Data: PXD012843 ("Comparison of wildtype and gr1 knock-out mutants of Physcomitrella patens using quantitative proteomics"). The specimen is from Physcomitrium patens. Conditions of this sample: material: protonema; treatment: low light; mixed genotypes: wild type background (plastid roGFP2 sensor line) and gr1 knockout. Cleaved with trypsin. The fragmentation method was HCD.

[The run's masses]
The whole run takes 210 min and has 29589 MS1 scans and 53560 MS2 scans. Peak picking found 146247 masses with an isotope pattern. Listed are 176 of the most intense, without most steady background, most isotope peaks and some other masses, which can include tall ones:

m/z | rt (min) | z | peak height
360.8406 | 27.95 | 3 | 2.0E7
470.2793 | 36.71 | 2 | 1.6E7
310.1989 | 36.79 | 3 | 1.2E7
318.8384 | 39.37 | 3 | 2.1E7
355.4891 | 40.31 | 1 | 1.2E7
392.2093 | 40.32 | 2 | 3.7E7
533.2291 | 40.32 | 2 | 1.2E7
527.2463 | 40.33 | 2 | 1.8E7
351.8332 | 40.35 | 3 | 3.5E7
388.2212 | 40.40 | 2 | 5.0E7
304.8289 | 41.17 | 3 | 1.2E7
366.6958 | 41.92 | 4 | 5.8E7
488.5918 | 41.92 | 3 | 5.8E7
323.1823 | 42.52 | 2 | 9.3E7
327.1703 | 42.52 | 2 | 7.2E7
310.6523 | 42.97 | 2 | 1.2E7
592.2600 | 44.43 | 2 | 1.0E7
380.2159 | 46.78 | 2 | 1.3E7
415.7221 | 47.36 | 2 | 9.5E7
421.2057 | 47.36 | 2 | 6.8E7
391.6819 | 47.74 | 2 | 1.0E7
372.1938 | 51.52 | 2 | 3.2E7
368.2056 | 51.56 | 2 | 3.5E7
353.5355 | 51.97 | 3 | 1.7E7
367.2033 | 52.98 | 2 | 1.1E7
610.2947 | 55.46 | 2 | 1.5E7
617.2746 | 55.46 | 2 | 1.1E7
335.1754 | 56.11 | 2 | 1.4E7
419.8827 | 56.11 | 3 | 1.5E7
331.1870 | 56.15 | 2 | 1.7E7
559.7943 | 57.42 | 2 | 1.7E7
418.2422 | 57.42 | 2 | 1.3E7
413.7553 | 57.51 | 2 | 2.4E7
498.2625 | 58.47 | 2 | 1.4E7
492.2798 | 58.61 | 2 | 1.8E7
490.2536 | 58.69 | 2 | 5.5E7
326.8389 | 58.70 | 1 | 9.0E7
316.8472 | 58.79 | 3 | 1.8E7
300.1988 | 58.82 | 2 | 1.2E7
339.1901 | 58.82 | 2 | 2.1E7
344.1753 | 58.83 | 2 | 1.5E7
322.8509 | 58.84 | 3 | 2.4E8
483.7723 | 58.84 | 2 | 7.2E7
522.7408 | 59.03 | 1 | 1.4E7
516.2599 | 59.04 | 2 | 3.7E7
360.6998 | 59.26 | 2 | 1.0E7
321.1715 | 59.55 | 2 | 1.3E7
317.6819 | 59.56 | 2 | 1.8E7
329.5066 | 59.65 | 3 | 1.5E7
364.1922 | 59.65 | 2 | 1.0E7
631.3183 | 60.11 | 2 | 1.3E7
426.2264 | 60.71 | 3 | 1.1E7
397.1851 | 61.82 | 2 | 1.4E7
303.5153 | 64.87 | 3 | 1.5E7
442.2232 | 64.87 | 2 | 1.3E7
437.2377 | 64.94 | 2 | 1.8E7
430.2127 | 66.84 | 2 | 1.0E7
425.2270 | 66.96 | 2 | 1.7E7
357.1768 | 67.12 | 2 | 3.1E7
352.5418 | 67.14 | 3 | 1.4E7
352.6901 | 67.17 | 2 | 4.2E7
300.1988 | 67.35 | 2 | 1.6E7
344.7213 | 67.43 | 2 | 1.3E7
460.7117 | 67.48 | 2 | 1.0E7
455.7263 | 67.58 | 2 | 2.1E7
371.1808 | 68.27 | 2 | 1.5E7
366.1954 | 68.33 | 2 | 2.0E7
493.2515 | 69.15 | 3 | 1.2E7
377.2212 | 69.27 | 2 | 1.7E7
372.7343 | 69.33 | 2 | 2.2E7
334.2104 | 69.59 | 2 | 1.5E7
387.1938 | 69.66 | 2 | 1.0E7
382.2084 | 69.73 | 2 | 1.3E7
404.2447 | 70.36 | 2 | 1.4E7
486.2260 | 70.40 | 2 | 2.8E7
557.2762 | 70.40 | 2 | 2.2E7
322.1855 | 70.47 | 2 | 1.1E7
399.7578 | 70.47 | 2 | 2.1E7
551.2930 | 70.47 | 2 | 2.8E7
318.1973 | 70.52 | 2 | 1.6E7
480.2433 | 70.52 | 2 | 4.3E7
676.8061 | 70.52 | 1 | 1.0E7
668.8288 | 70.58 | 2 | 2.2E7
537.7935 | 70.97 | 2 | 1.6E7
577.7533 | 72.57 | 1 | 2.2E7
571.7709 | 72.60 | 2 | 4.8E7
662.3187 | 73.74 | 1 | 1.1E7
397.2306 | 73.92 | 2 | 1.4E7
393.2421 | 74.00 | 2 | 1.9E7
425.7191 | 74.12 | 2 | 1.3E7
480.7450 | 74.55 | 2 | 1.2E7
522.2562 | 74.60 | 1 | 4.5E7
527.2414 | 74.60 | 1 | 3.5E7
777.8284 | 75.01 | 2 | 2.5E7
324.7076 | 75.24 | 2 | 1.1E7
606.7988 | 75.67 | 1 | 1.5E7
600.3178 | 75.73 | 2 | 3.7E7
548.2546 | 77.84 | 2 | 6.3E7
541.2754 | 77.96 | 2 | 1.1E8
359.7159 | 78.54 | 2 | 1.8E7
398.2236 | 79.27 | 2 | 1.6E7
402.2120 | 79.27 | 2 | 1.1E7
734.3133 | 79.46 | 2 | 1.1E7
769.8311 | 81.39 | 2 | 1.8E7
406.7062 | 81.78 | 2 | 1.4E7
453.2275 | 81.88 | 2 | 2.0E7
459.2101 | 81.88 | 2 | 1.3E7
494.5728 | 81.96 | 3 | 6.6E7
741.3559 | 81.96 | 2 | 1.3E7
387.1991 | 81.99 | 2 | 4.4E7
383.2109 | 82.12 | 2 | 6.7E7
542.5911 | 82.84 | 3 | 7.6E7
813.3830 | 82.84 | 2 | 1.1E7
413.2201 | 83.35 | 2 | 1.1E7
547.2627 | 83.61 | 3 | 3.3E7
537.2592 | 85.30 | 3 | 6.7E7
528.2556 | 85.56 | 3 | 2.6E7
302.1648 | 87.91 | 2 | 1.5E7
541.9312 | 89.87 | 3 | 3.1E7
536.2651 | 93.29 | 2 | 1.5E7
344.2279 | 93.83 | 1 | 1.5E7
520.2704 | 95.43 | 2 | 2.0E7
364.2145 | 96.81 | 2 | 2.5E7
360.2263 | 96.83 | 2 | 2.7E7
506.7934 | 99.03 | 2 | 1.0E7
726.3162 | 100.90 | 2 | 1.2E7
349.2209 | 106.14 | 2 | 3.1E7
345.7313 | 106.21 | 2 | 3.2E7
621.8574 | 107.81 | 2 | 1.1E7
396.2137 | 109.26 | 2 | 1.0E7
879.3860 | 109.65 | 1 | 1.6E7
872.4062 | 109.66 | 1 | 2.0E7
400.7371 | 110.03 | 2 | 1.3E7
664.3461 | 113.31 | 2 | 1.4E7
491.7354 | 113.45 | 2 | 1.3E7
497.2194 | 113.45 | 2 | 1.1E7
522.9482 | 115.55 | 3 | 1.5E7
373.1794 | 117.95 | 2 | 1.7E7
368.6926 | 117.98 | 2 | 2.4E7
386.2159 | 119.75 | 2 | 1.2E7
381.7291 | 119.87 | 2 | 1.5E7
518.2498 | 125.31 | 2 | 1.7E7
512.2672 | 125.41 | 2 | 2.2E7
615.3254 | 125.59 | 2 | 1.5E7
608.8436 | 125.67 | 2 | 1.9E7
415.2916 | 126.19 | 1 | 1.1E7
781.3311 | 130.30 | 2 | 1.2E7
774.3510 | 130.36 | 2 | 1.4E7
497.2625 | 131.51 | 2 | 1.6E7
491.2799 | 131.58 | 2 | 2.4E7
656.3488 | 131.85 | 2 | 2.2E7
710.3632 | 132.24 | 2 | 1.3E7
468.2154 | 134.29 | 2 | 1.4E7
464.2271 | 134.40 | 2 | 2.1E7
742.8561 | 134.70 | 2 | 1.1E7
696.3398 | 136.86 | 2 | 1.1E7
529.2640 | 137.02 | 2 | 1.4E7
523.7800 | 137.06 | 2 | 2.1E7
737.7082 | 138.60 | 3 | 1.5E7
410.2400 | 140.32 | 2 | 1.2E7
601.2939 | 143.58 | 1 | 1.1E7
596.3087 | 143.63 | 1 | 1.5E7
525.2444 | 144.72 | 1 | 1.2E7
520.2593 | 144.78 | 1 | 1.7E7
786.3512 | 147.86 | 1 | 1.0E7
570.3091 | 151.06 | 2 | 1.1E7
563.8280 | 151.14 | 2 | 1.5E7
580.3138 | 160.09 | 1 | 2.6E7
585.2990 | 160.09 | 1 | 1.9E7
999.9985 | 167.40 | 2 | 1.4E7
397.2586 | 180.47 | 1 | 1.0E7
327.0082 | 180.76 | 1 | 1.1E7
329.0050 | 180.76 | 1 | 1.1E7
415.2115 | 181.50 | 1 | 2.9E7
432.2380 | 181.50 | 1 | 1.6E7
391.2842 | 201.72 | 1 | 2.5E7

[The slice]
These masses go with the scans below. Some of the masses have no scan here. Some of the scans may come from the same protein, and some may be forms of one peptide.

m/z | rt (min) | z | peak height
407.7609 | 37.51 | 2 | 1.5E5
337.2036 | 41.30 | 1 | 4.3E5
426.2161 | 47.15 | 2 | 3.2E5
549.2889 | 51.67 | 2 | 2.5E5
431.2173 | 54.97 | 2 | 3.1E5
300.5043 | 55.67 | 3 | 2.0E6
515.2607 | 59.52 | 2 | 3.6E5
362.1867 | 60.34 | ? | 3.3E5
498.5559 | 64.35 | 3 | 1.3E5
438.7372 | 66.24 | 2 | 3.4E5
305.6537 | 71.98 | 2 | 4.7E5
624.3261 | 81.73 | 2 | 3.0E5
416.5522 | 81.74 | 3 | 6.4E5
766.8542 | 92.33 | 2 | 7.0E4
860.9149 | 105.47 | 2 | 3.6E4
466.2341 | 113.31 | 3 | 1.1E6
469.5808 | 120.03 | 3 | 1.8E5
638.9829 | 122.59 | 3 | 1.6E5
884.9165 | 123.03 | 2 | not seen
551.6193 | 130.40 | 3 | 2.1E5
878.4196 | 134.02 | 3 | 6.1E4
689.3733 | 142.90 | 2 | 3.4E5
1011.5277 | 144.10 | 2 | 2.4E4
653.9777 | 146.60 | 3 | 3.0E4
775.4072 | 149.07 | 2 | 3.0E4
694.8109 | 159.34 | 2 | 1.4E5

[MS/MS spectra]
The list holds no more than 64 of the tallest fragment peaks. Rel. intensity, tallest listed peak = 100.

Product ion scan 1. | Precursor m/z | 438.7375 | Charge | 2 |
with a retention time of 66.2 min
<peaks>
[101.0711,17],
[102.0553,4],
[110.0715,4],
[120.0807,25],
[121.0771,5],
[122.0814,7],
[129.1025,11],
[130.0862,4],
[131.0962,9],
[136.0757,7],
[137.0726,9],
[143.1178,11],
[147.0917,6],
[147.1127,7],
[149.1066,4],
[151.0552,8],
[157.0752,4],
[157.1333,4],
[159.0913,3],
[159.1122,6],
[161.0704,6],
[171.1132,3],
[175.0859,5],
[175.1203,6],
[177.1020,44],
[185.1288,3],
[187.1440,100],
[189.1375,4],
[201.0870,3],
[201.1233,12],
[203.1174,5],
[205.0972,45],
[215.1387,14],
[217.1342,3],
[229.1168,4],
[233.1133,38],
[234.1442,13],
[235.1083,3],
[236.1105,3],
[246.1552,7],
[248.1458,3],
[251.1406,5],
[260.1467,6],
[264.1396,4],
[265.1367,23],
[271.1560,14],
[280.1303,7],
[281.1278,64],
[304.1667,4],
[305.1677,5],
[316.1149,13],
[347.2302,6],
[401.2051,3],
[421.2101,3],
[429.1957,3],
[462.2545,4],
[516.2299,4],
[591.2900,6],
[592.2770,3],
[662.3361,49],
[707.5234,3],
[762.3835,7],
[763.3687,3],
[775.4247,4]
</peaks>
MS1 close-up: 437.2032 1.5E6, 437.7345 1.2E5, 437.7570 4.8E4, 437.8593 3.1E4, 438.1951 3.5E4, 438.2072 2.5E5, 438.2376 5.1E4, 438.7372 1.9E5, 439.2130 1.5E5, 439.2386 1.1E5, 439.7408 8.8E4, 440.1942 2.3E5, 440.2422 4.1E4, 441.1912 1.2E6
Candidate: TLAEDLSK, 0.99
Matched peaks:
147.11	y1+
234.14	y2+
347.23	y3+
462.25	y4+
591.29	y5+
662.34	y6+
775.42	y7+
215.14	b2+
129.10	y1-H2O+
130.09	y1-NH3+
187.14	a2+
316.11	int AED
429.20	int LAED
102.06	Imm-E

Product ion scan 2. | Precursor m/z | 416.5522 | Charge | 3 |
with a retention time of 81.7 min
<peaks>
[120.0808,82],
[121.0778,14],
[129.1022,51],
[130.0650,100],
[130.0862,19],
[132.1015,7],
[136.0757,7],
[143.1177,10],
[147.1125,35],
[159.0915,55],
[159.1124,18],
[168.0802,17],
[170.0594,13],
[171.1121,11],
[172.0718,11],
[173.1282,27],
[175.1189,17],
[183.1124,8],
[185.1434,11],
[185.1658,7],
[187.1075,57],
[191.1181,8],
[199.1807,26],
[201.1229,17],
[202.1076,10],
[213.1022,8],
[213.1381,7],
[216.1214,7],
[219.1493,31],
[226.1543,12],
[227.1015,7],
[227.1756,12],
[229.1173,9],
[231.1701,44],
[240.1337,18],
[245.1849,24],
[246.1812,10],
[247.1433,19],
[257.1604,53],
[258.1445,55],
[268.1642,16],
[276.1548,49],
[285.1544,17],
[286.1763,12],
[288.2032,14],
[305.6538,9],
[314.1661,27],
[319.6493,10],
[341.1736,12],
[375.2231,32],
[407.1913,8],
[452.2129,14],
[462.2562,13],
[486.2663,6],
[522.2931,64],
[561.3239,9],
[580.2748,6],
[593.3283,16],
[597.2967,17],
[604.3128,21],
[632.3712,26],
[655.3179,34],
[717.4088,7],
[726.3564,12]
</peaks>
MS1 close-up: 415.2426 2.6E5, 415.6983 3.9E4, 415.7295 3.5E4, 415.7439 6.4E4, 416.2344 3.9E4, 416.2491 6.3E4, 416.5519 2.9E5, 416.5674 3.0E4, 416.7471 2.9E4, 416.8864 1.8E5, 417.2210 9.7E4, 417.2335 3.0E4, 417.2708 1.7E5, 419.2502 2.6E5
Candidate: KPENWAFVEK, 0.99
Matched peaks:
147.11	y1+
276.15	y2+
375.22	y3+
522.29	y4+
593.33	y5+
226.15	b2+
655.32	b5+
726.36	b6+
129.10	y1-H2O+
130.09	y1-NH3+
258.14	y2-H2O+
452.21	b4-NH3+
319.65	b5-NH3++
120.08	Imm-F
159.09	Imm-W

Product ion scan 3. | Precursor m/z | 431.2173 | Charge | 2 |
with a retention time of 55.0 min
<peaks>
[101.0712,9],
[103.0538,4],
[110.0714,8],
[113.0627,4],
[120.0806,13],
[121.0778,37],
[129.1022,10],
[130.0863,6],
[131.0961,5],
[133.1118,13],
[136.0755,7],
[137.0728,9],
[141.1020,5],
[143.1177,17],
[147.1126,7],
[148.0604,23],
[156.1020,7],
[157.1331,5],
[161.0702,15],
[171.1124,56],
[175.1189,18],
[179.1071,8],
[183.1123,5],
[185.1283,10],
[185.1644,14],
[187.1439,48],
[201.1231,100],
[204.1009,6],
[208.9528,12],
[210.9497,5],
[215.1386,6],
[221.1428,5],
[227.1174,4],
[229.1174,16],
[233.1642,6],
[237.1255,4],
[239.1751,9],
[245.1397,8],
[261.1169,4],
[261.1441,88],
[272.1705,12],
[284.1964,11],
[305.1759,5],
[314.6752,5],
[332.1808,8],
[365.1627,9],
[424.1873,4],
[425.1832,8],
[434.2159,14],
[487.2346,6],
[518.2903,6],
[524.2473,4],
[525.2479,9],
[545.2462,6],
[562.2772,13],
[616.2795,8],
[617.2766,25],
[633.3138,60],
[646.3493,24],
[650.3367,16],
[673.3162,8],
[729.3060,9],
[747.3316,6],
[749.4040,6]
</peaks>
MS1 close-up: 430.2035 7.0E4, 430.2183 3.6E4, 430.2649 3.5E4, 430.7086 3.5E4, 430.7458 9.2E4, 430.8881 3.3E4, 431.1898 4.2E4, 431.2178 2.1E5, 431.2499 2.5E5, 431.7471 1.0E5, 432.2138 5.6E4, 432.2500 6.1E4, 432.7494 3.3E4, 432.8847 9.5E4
Candidate: DIAQC[Carbamidomethyl]VR, 0.65; or none of these, 0.35
Matched peaks:
175.12	y1+
434.22	y3+
562.28	y4+
633.31	y5+
229.12	b2+
545.25	y4-NH3+
616.28	y5-NH3+
201.12	a2+
101.07	Imm-Q

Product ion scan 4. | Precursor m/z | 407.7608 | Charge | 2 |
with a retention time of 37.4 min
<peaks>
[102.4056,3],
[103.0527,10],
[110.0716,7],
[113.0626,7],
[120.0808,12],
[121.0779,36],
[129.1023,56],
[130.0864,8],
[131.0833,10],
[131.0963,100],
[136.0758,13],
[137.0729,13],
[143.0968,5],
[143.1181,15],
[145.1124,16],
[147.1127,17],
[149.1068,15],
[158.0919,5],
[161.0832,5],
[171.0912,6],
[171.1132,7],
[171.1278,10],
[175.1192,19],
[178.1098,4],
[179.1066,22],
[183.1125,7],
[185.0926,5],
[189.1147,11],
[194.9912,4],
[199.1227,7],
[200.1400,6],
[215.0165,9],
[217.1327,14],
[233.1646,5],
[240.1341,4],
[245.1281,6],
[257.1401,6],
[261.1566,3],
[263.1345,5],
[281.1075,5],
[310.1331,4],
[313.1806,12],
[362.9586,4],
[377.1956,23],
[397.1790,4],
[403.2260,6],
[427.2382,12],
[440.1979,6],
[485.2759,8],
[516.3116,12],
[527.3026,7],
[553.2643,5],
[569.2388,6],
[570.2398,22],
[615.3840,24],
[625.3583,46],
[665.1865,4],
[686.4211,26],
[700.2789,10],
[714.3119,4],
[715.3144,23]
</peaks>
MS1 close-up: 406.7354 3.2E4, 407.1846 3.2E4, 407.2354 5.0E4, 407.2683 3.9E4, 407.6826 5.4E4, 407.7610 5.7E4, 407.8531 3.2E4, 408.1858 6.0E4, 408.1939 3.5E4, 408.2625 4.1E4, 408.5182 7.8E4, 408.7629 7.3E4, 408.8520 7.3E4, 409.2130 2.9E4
Candidate: KAVILDR, 0.85; or KAVEVLR, 0.05
More than one sequence is compatible with the scan.
Matched peaks (top candidate):
175.12	y1+
403.23	y3+
516.31	y4+
615.38	y5+
686.42	y6+
200.14	b2+
158.09	y1-NH3+
183.11	b2-NH3+

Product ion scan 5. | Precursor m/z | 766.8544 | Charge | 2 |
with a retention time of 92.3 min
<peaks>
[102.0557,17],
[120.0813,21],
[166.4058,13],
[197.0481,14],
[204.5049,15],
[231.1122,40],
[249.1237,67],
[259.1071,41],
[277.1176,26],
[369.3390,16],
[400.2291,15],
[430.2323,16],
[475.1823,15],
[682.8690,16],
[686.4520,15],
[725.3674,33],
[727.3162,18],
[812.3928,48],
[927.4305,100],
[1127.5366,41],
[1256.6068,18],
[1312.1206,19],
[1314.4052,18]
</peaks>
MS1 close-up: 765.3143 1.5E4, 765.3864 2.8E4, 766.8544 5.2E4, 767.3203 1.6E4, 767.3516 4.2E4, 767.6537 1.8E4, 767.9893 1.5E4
Candidate: EFESLDSGGGPGPQR, 0.85; or none of these, 0.15
Matched peaks:
400.23	y3+
725.37	y8+
812.39	y9+
927.43	y10+
1127.54	y12+
1256.61	y13+
277.12	b2+
259.11	b2-H2O+
475.18	b4-H2O+
102.06	a1+
249.12	a2+
120.08	Imm-F

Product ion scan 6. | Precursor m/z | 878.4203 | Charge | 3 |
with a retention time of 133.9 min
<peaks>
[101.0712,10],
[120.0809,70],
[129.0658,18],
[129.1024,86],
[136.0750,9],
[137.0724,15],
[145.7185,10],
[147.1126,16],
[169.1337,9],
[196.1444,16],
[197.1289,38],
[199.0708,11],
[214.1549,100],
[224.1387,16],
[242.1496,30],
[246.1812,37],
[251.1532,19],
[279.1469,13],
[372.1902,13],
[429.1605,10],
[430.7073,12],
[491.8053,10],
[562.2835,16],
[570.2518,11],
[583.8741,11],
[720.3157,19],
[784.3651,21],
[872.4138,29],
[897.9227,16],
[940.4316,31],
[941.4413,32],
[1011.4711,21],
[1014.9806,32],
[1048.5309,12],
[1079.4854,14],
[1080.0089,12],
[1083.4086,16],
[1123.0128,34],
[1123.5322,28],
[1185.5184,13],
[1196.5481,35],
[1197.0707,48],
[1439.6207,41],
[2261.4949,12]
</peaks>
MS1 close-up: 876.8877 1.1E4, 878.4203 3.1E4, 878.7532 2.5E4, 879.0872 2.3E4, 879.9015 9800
Candidate: QIFSEFSGGIKPSEDAGGYTGSGDVK, 0.99
Matched peaks:
147.11	y1+
246.18	y2+
562.28	y6+
940.43	y10+
1011.47	y11+
1439.62	y15+
720.32	y15++
784.37	y16++
897.92	y19++
941.44	y20++
1014.98	y21++
1079.49	y22++
1123.01	y23++
1196.55	y24++
242.15	b2+
129.10	y1-H2O+
224.14	b2-H2O+
372.19	b3-NH3+
1185.52	b24-H2O++
101.07	a1+
214.15	a2+
872.41	p-H2O+++
129.07	int AG
429.16	int PSED
120.08	Imm-F
136.08	Imm-Y

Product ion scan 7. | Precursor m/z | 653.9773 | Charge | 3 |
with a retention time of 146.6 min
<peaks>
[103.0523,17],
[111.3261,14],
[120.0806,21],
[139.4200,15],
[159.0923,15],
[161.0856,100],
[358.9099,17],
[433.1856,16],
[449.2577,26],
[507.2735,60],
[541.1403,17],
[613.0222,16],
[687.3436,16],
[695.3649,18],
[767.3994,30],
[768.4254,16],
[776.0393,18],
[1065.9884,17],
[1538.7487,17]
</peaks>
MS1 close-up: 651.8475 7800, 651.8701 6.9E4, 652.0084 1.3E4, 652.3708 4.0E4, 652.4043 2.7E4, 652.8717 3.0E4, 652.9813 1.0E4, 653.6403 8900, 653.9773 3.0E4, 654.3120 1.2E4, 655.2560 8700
Candidate: unknown

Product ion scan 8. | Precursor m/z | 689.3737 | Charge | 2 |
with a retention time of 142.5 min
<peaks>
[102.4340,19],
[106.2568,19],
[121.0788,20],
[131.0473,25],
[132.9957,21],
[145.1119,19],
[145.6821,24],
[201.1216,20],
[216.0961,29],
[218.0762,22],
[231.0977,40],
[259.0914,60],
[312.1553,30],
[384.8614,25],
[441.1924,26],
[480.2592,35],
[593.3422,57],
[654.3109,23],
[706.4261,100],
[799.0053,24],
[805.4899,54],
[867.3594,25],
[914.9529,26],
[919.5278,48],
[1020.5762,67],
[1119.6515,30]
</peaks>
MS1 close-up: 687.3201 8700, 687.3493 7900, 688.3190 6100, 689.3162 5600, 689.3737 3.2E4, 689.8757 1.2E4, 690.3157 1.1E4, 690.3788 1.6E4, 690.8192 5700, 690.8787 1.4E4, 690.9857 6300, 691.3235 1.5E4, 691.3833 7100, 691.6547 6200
Candidate: EEVTNVIIFTGR, 0.99
Matched peaks:
480.26	y4+
593.34	y5+
706.43	y6+
805.49	y7+
919.53	y8+
1020.58	y9+
1119.65	y10+
259.09	b2+
441.19	b4-H2O+
654.31	b6-H2O+
231.10	a2+
201.12	int VT
216.10	int TN

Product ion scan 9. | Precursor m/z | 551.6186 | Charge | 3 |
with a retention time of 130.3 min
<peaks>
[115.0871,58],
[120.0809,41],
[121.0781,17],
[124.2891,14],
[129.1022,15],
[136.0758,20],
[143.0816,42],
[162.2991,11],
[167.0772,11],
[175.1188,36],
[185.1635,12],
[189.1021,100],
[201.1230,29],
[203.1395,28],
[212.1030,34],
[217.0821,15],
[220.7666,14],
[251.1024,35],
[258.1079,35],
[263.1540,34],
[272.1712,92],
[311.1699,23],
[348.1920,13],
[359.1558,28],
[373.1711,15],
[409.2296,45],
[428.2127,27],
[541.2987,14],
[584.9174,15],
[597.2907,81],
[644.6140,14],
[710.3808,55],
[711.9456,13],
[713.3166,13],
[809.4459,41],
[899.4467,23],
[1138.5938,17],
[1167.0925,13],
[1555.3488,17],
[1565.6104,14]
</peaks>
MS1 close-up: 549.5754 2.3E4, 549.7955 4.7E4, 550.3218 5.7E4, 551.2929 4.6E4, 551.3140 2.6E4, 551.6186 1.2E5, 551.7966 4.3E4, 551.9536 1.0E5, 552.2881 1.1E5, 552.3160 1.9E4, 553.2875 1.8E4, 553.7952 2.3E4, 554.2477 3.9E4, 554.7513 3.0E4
Candidate: AADTGVESIVIGMPHR, 0.99
Matched peaks:
175.12	y1+
409.23	y3+
597.29	y5+
710.38	y6+
809.45	y7+
1138.59	y10+
143.08	b2+
258.11	b3+
359.16	b4+
713.32	b8-H2O+
115.09	a2+
373.17	int DTGV

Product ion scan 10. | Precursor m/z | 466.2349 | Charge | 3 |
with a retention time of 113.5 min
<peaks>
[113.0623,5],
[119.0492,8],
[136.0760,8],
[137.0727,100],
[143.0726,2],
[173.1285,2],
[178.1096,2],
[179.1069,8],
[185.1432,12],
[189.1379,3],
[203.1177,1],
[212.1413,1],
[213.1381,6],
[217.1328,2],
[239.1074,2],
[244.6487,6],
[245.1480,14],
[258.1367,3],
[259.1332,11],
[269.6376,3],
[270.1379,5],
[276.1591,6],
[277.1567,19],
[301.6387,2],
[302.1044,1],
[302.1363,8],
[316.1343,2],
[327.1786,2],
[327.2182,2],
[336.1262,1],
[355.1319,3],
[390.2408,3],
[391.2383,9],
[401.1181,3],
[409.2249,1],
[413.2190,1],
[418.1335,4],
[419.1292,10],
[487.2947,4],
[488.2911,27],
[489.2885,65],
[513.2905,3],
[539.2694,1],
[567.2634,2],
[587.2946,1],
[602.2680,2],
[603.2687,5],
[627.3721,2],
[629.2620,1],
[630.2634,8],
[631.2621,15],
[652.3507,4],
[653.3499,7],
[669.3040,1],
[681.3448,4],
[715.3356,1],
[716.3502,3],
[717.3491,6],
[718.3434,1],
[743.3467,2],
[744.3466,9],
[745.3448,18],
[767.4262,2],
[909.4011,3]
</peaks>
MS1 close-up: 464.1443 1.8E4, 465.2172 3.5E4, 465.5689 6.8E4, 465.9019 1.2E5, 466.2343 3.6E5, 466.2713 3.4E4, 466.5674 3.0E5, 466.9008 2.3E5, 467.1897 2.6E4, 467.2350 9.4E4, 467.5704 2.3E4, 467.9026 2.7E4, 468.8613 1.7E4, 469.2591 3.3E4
Candidate: no confident match

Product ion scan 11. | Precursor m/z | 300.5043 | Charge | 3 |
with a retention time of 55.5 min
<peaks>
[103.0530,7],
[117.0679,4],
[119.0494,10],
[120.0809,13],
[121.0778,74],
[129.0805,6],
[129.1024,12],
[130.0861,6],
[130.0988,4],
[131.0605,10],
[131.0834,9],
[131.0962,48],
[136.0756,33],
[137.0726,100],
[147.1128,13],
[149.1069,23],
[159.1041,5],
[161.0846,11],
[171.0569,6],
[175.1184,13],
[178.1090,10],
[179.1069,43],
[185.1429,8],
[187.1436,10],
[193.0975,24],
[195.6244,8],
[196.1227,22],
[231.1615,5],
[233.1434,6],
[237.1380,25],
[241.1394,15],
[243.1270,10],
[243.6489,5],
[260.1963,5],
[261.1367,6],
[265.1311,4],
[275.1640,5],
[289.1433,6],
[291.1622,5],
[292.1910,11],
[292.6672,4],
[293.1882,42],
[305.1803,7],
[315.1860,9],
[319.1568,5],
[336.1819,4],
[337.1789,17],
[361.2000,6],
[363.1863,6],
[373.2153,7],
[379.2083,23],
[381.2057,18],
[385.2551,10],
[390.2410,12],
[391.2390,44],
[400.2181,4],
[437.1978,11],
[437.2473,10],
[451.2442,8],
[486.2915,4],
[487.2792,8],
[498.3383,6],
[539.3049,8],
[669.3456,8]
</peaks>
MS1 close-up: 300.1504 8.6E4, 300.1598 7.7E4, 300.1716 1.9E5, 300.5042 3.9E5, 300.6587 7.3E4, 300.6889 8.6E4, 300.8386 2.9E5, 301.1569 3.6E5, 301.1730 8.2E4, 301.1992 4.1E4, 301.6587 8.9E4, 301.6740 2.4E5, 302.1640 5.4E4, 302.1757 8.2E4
Candidate: no confident match

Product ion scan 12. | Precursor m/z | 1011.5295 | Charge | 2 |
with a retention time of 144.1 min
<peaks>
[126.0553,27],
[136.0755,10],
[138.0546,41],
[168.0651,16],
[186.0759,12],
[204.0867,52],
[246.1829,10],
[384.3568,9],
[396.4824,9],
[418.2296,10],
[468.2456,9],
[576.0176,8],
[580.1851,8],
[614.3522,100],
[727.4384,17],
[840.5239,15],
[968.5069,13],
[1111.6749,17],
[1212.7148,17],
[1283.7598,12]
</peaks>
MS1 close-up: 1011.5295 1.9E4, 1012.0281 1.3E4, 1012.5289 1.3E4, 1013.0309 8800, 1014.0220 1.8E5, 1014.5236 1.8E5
Candidate: YDSSANTATATVIIPVGDVK, 0.90
Matched peaks:
246.18	y2+
418.23	y4+
614.35	y6+
727.44	y7+
840.52	y8+
1111.67	y11+
1212.71	y12+
1283.76	y13+
468.25	int PVGDV
136.08	Imm-Y

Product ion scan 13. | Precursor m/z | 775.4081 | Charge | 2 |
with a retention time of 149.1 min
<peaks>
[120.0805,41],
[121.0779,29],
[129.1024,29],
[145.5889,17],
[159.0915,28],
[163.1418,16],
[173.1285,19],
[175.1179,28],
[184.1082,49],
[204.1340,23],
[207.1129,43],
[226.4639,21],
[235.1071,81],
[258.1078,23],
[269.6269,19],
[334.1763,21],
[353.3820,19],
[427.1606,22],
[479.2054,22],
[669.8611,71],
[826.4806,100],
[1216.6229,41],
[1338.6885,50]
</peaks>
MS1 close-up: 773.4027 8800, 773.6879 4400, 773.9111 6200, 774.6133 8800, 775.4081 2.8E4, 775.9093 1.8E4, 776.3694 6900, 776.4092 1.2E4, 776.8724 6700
Candidate: SFVFNEPVVVDAAR, 0.65; or none of these, 0.35
Matched peaks:
175.12	y1+
826.48	y8+
1216.62	y11+
235.11	b2+
334.18	b3+
207.11	a2+
258.11	int DAA
120.08	Imm-F

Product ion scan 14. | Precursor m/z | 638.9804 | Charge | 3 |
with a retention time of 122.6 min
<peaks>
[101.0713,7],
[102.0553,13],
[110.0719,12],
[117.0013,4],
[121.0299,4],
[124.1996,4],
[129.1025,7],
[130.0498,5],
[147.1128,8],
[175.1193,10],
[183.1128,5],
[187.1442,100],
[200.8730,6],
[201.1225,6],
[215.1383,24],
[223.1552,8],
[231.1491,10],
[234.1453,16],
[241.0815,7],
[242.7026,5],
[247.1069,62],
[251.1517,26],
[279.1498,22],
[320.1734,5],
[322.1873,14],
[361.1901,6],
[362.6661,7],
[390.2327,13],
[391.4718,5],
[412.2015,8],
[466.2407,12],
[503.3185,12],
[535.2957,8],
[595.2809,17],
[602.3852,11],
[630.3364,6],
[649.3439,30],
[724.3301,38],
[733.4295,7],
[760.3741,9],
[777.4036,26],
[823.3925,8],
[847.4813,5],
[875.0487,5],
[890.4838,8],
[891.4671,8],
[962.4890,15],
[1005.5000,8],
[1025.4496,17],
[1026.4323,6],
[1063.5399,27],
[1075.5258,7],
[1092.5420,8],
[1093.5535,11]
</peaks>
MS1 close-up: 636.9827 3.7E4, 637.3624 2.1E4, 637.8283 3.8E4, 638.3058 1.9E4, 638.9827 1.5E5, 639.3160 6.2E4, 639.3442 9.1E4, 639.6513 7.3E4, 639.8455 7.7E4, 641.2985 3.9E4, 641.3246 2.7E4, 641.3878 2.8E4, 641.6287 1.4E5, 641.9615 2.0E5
Candidate: HLSQEEVSDLQNNVFR, 0.99
Matched peaks:
175.12	y1+
322.19	y2+
535.30	y4+
649.34	y5+
777.40	y6+
890.48	y7+
1005.50	y8+
1092.54	y9+
251.15	b2+
466.24	b4+
595.28	b5+
724.33	b6+
362.67	b6++
823.39	b7+
412.20	b7++
1025.45	b9+
760.37	y6-NH3+
1075.53	y9-NH3+
320.17	b3-H2O+
223.16	a2+
101.07	Imm-Q
102.06	Imm-E
110.07	Imm-H
1093.55	y9+ isotope
Another precursor seems to contribute: TLTDNMVIGVSK/2 at m/z 639.34, with y1+ 147.11, b2+ 215.14, y2+ 234.15, y4+ 390.23, y5+ 503.32, y6+ 602.39, y7+ 733.43, y10+ 1063.54

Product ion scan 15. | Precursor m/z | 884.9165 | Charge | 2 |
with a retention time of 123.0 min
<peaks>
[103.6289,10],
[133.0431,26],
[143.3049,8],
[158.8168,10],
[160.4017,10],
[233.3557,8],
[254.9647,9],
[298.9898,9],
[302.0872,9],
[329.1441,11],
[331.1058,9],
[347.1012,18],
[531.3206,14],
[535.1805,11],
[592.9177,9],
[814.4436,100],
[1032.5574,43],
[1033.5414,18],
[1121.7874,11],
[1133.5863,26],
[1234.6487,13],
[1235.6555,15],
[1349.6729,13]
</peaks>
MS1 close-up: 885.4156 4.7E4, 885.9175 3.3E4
Candidate: STC[Carbamidomethyl]ADTTFAPGEGVSLR, 0.90
Matched peaks:
531.32	y5+
814.44	y8+
1032.56	y10+
1133.59	y11+
1234.65	y12+
1349.67	y13+
535.18	b5+
331.11	b3-H2O+
347.10	int C[Carbamidomethyl]AD
133.04	Imm-C(cam)
1235.66	y12+ isotope

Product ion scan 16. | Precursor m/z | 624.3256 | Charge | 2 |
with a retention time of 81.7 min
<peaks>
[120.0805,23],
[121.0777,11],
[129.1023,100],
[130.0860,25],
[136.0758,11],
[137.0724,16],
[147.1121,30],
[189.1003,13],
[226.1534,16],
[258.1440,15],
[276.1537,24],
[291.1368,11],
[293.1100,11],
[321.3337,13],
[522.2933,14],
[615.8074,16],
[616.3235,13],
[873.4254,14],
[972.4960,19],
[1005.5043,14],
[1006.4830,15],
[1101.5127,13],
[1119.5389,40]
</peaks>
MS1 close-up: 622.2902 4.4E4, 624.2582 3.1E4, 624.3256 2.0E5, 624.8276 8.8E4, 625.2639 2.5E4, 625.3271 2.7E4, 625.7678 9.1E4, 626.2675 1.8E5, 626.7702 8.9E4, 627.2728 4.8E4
The same neutral mass as scan 2, at another charge and at about the same time. Recurring here: that scan's b2+, y1+, y2+ and y4+.
Candidate: KPENWAFVEK, 0.99
Matched peaks:
147.11	y1+
276.15	y2+
522.29	y4+
1119.54	y9+
226.15	b2+
873.43	b7+
972.50	b8+
129.10	y1-H2O+
130.09	y1-NH3+
258.14	y2-H2O+
615.81	p-NH3++
120.08	Imm-F

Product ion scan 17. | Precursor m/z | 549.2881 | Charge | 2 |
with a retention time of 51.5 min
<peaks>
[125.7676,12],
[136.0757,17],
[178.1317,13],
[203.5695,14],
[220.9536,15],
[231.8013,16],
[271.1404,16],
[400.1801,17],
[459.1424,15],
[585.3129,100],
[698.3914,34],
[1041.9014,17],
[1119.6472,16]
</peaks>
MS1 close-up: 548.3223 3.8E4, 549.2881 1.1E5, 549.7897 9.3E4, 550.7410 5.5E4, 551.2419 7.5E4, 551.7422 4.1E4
Candidate: unidentified

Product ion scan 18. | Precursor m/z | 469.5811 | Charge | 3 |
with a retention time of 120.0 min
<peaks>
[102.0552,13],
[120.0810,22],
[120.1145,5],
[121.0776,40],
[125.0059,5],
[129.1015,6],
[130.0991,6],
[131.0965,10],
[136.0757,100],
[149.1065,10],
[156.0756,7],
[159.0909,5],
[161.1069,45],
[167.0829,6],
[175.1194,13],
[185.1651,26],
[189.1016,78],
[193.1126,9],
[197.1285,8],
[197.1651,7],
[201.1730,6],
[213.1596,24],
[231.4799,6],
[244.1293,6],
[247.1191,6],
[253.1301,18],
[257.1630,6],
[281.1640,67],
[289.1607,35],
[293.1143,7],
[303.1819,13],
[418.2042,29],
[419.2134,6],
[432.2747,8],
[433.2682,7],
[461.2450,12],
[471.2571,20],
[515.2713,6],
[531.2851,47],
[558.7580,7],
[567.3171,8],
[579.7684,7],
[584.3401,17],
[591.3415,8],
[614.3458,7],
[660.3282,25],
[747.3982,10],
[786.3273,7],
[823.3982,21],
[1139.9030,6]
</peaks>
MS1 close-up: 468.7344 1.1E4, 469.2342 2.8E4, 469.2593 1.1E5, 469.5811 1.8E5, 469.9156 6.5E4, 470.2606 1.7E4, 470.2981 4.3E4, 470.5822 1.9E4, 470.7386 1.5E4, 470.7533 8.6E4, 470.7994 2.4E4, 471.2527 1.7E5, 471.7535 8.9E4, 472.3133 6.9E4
Candidate: KDNLLYELENR, 0.99
Matched peaks:
175.12	y1+
289.16	y2+
418.20	y3+
531.29	y4+
660.33	y5+
823.40	y6+
244.13	b2+
471.26	b4+
584.34	b5+
747.40	b6+
567.32	b5-NH3+
102.06	Imm-E
136.08	Imm-Y

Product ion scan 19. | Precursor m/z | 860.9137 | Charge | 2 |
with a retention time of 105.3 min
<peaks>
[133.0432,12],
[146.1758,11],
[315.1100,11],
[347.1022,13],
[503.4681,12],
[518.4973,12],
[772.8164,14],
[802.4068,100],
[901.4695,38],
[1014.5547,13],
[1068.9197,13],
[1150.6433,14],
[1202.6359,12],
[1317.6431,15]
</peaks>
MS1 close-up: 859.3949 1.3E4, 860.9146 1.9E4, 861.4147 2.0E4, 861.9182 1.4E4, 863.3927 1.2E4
Candidate: ATC[Carbamidomethyl]ADSTIVPGEGLSSR, 0.90
Matched peaks:
802.41	y8+
901.47	y9+
1014.55	y10+
1202.64	y12+
315.11	b3-H2O+
347.10	int C[Carbamidomethyl]AD
133.04	Imm-C(cam)

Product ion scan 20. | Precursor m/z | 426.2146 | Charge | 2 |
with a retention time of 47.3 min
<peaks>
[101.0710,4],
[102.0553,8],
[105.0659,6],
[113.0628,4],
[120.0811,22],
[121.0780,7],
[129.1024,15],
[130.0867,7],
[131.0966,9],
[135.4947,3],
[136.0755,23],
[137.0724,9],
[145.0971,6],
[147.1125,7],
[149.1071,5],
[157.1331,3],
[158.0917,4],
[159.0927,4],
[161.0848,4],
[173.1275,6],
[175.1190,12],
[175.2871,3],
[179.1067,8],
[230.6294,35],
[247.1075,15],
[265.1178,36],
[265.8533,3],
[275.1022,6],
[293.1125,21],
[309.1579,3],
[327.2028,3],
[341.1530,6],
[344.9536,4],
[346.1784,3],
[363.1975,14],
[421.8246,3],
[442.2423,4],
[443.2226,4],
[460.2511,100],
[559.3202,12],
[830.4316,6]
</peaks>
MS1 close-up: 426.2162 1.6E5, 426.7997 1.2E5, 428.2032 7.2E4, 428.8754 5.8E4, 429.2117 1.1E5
Candidate: EYVPSTR, 0.75; or none of these, 0.25
Matched peaks:
175.12	y1+
363.20	y3+
460.25	y4+
230.63	y4++
559.32	y5+
293.11	b2+
158.09	y1-NH3+
442.24	y4-H2O+
443.22	y4-NH3+
275.10	b2-H2O+
102.06	a1+
265.12	a2+
136.08	Imm-Y

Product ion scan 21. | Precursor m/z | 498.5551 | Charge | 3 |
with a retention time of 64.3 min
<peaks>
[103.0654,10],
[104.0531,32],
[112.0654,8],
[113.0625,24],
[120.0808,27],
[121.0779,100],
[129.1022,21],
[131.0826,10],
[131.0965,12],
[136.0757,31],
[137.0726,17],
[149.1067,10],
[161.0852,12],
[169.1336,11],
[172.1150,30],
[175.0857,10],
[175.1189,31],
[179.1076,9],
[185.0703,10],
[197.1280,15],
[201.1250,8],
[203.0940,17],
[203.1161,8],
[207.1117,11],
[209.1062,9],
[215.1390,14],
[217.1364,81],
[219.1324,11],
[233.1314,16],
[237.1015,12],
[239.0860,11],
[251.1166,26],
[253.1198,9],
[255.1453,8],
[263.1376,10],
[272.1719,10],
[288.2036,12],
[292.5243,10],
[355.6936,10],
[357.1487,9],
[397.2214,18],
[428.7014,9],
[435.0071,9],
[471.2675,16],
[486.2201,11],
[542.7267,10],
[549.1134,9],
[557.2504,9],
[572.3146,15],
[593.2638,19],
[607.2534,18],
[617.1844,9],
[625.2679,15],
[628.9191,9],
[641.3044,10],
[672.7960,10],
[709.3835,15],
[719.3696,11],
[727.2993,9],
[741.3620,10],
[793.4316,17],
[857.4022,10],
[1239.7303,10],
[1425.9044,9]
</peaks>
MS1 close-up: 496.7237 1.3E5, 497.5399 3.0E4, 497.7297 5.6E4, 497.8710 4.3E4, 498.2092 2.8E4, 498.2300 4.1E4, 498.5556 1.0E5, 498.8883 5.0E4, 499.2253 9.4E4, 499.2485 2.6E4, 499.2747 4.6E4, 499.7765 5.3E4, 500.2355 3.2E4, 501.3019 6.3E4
Candidate: MIDYDM[Oxidation]HTQAPR, 0.98
Matched peaks:
175.12	y1+
272.17	y2+
471.27	y4+
572.31	y5+
486.22	y8++
625.27	y10++
255.15	y2-NH3+
593.26	y10-CH4SO++
217.14	a2+
104.05	Imm-M
136.08	Imm-Y

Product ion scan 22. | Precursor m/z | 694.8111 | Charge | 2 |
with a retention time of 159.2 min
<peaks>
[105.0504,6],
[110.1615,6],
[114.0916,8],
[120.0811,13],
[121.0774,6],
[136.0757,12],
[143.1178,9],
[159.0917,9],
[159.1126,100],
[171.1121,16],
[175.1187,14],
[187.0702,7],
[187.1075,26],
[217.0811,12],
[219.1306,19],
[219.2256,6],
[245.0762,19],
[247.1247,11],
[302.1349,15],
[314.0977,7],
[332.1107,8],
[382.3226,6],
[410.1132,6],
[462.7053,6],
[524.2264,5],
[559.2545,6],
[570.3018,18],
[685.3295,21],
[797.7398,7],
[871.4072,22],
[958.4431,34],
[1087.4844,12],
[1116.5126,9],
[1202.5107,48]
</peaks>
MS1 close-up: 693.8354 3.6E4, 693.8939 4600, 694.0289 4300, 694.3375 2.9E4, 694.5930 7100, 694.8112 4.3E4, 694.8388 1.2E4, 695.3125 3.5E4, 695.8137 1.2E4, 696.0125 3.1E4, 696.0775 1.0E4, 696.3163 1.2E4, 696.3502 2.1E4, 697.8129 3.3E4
Candidate: SVDESWDTFFR, 0.99
Matched peaks:
175.12	y1+
570.30	y4+
685.33	y5+
871.41	y6+
958.44	y7+
1087.48	y8+
1202.51	y9+
187.11	b2+
302.13	b3+
159.11	a2+
217.08	int ES
245.08	int DE
314.10	int DES-H2O
332.11	int DES
120.08	Imm-F
159.09	Imm-W

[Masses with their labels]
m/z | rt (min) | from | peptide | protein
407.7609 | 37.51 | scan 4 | KAVILDR | 2-oxoglutarate dehydrogenase, mitochondrial (A0A2K1IIE6)
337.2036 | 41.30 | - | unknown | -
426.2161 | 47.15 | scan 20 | EYVPSTR (uncertain) | 2-oxoglutarate dehydrogenase, mitochondrial (A0A2K1IIE6), if the peptide is right
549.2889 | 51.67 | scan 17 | unknown | -
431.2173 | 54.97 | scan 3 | DIAQC[Carbamidomethyl]VR (uncertain) | ADK, if the peptide is right
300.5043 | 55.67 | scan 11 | unknown | -
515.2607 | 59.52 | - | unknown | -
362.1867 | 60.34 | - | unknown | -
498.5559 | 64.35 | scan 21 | MIDYDM[Oxidation]HTQAPR | Outer envelope pore protein 24, chloroplastic (A9SX44)
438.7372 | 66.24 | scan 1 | TLAEDLSK | Serpin domain-containing protein (A9SJW0)
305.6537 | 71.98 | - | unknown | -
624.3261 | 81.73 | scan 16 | KPENWAFVEK | ADK
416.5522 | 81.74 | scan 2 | KPENWAFVEK | ADK
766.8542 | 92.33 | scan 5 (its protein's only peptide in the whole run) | EFESLDSGGGPGPQR | RNA-binding protein 8A (A0A2K1KA33) (rests on one peptide)
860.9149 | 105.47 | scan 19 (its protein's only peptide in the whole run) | ATC[Carbamidomethyl]ADSTIVPGEGLSSR | Outer envelope pore protein 24, chloroplastic (A9SCY3) (rests on one peptide)
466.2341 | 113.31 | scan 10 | unknown | -
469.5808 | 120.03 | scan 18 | KDNLLYELENR | TIC214
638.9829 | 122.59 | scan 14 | HLSQEEVSDLQNNVFR | 2-oxoglutarate dehydrogenase, mitochondrial (A0A2K1IIE6)
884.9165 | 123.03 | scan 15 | STC[Carbamidomethyl]ADTTFAPGEGVSLR | Outer envelope pore protein 24, chloroplastic (A9SX44)
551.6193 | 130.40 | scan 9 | AADTGVESIVIGMPHR | 2-oxoglutarate dehydrogenase, mitochondrial (A0A2K1IIE6)
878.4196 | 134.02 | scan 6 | QIFSEFSGGIKPSEDAGGYTGSGDVK | 2-oxoglutarate dehydrogenase, mitochondrial (A0A2K1IIE6)
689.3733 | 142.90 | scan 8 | EEVTNVIIFTGR | Serpin domain-containing protein (A9SJW0)
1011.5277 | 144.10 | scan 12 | YDSSANTATATVIIPVGDVK | Outer envelope pore protein 24, chloroplastic (A9SX44)
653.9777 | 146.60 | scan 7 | unknown | -
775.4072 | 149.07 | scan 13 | SFVFNEPVVVDAAR (uncertain) | MHD domain-containing protein (A9SLC0), if the peptide is right
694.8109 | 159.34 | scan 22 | SVDESWDTFFR | 2-oxoglutarate dehydrogenase, mitochondrial (A0A2K1IIE6)

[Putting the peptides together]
- Scans 1 and 8: 2 peptides of Serpin domain-containing protein (LOC112289357, A9SJW0). These scans cover residues 259-266 and 374-385 of its 393 residues.
- Scans 4, 6, 9, 14 and 22: 5 peptides of 2-oxoglutarate dehydrogenase, mitochondrial (LOC112275989, A0A2K1IIE6). These scans cover residues 111-121, 259-265, 305-320, 336-361 and 561-576 of its 1043 residues. Scan 20 may belong here too.
- Scans 12, 15 and 21: 3 peptides of Outer envelope pore protein 24, chloroplastic (LOC112286975, A9SX44). These scans cover residues 10-29, 32-48 and 61-72 of its 214 residues.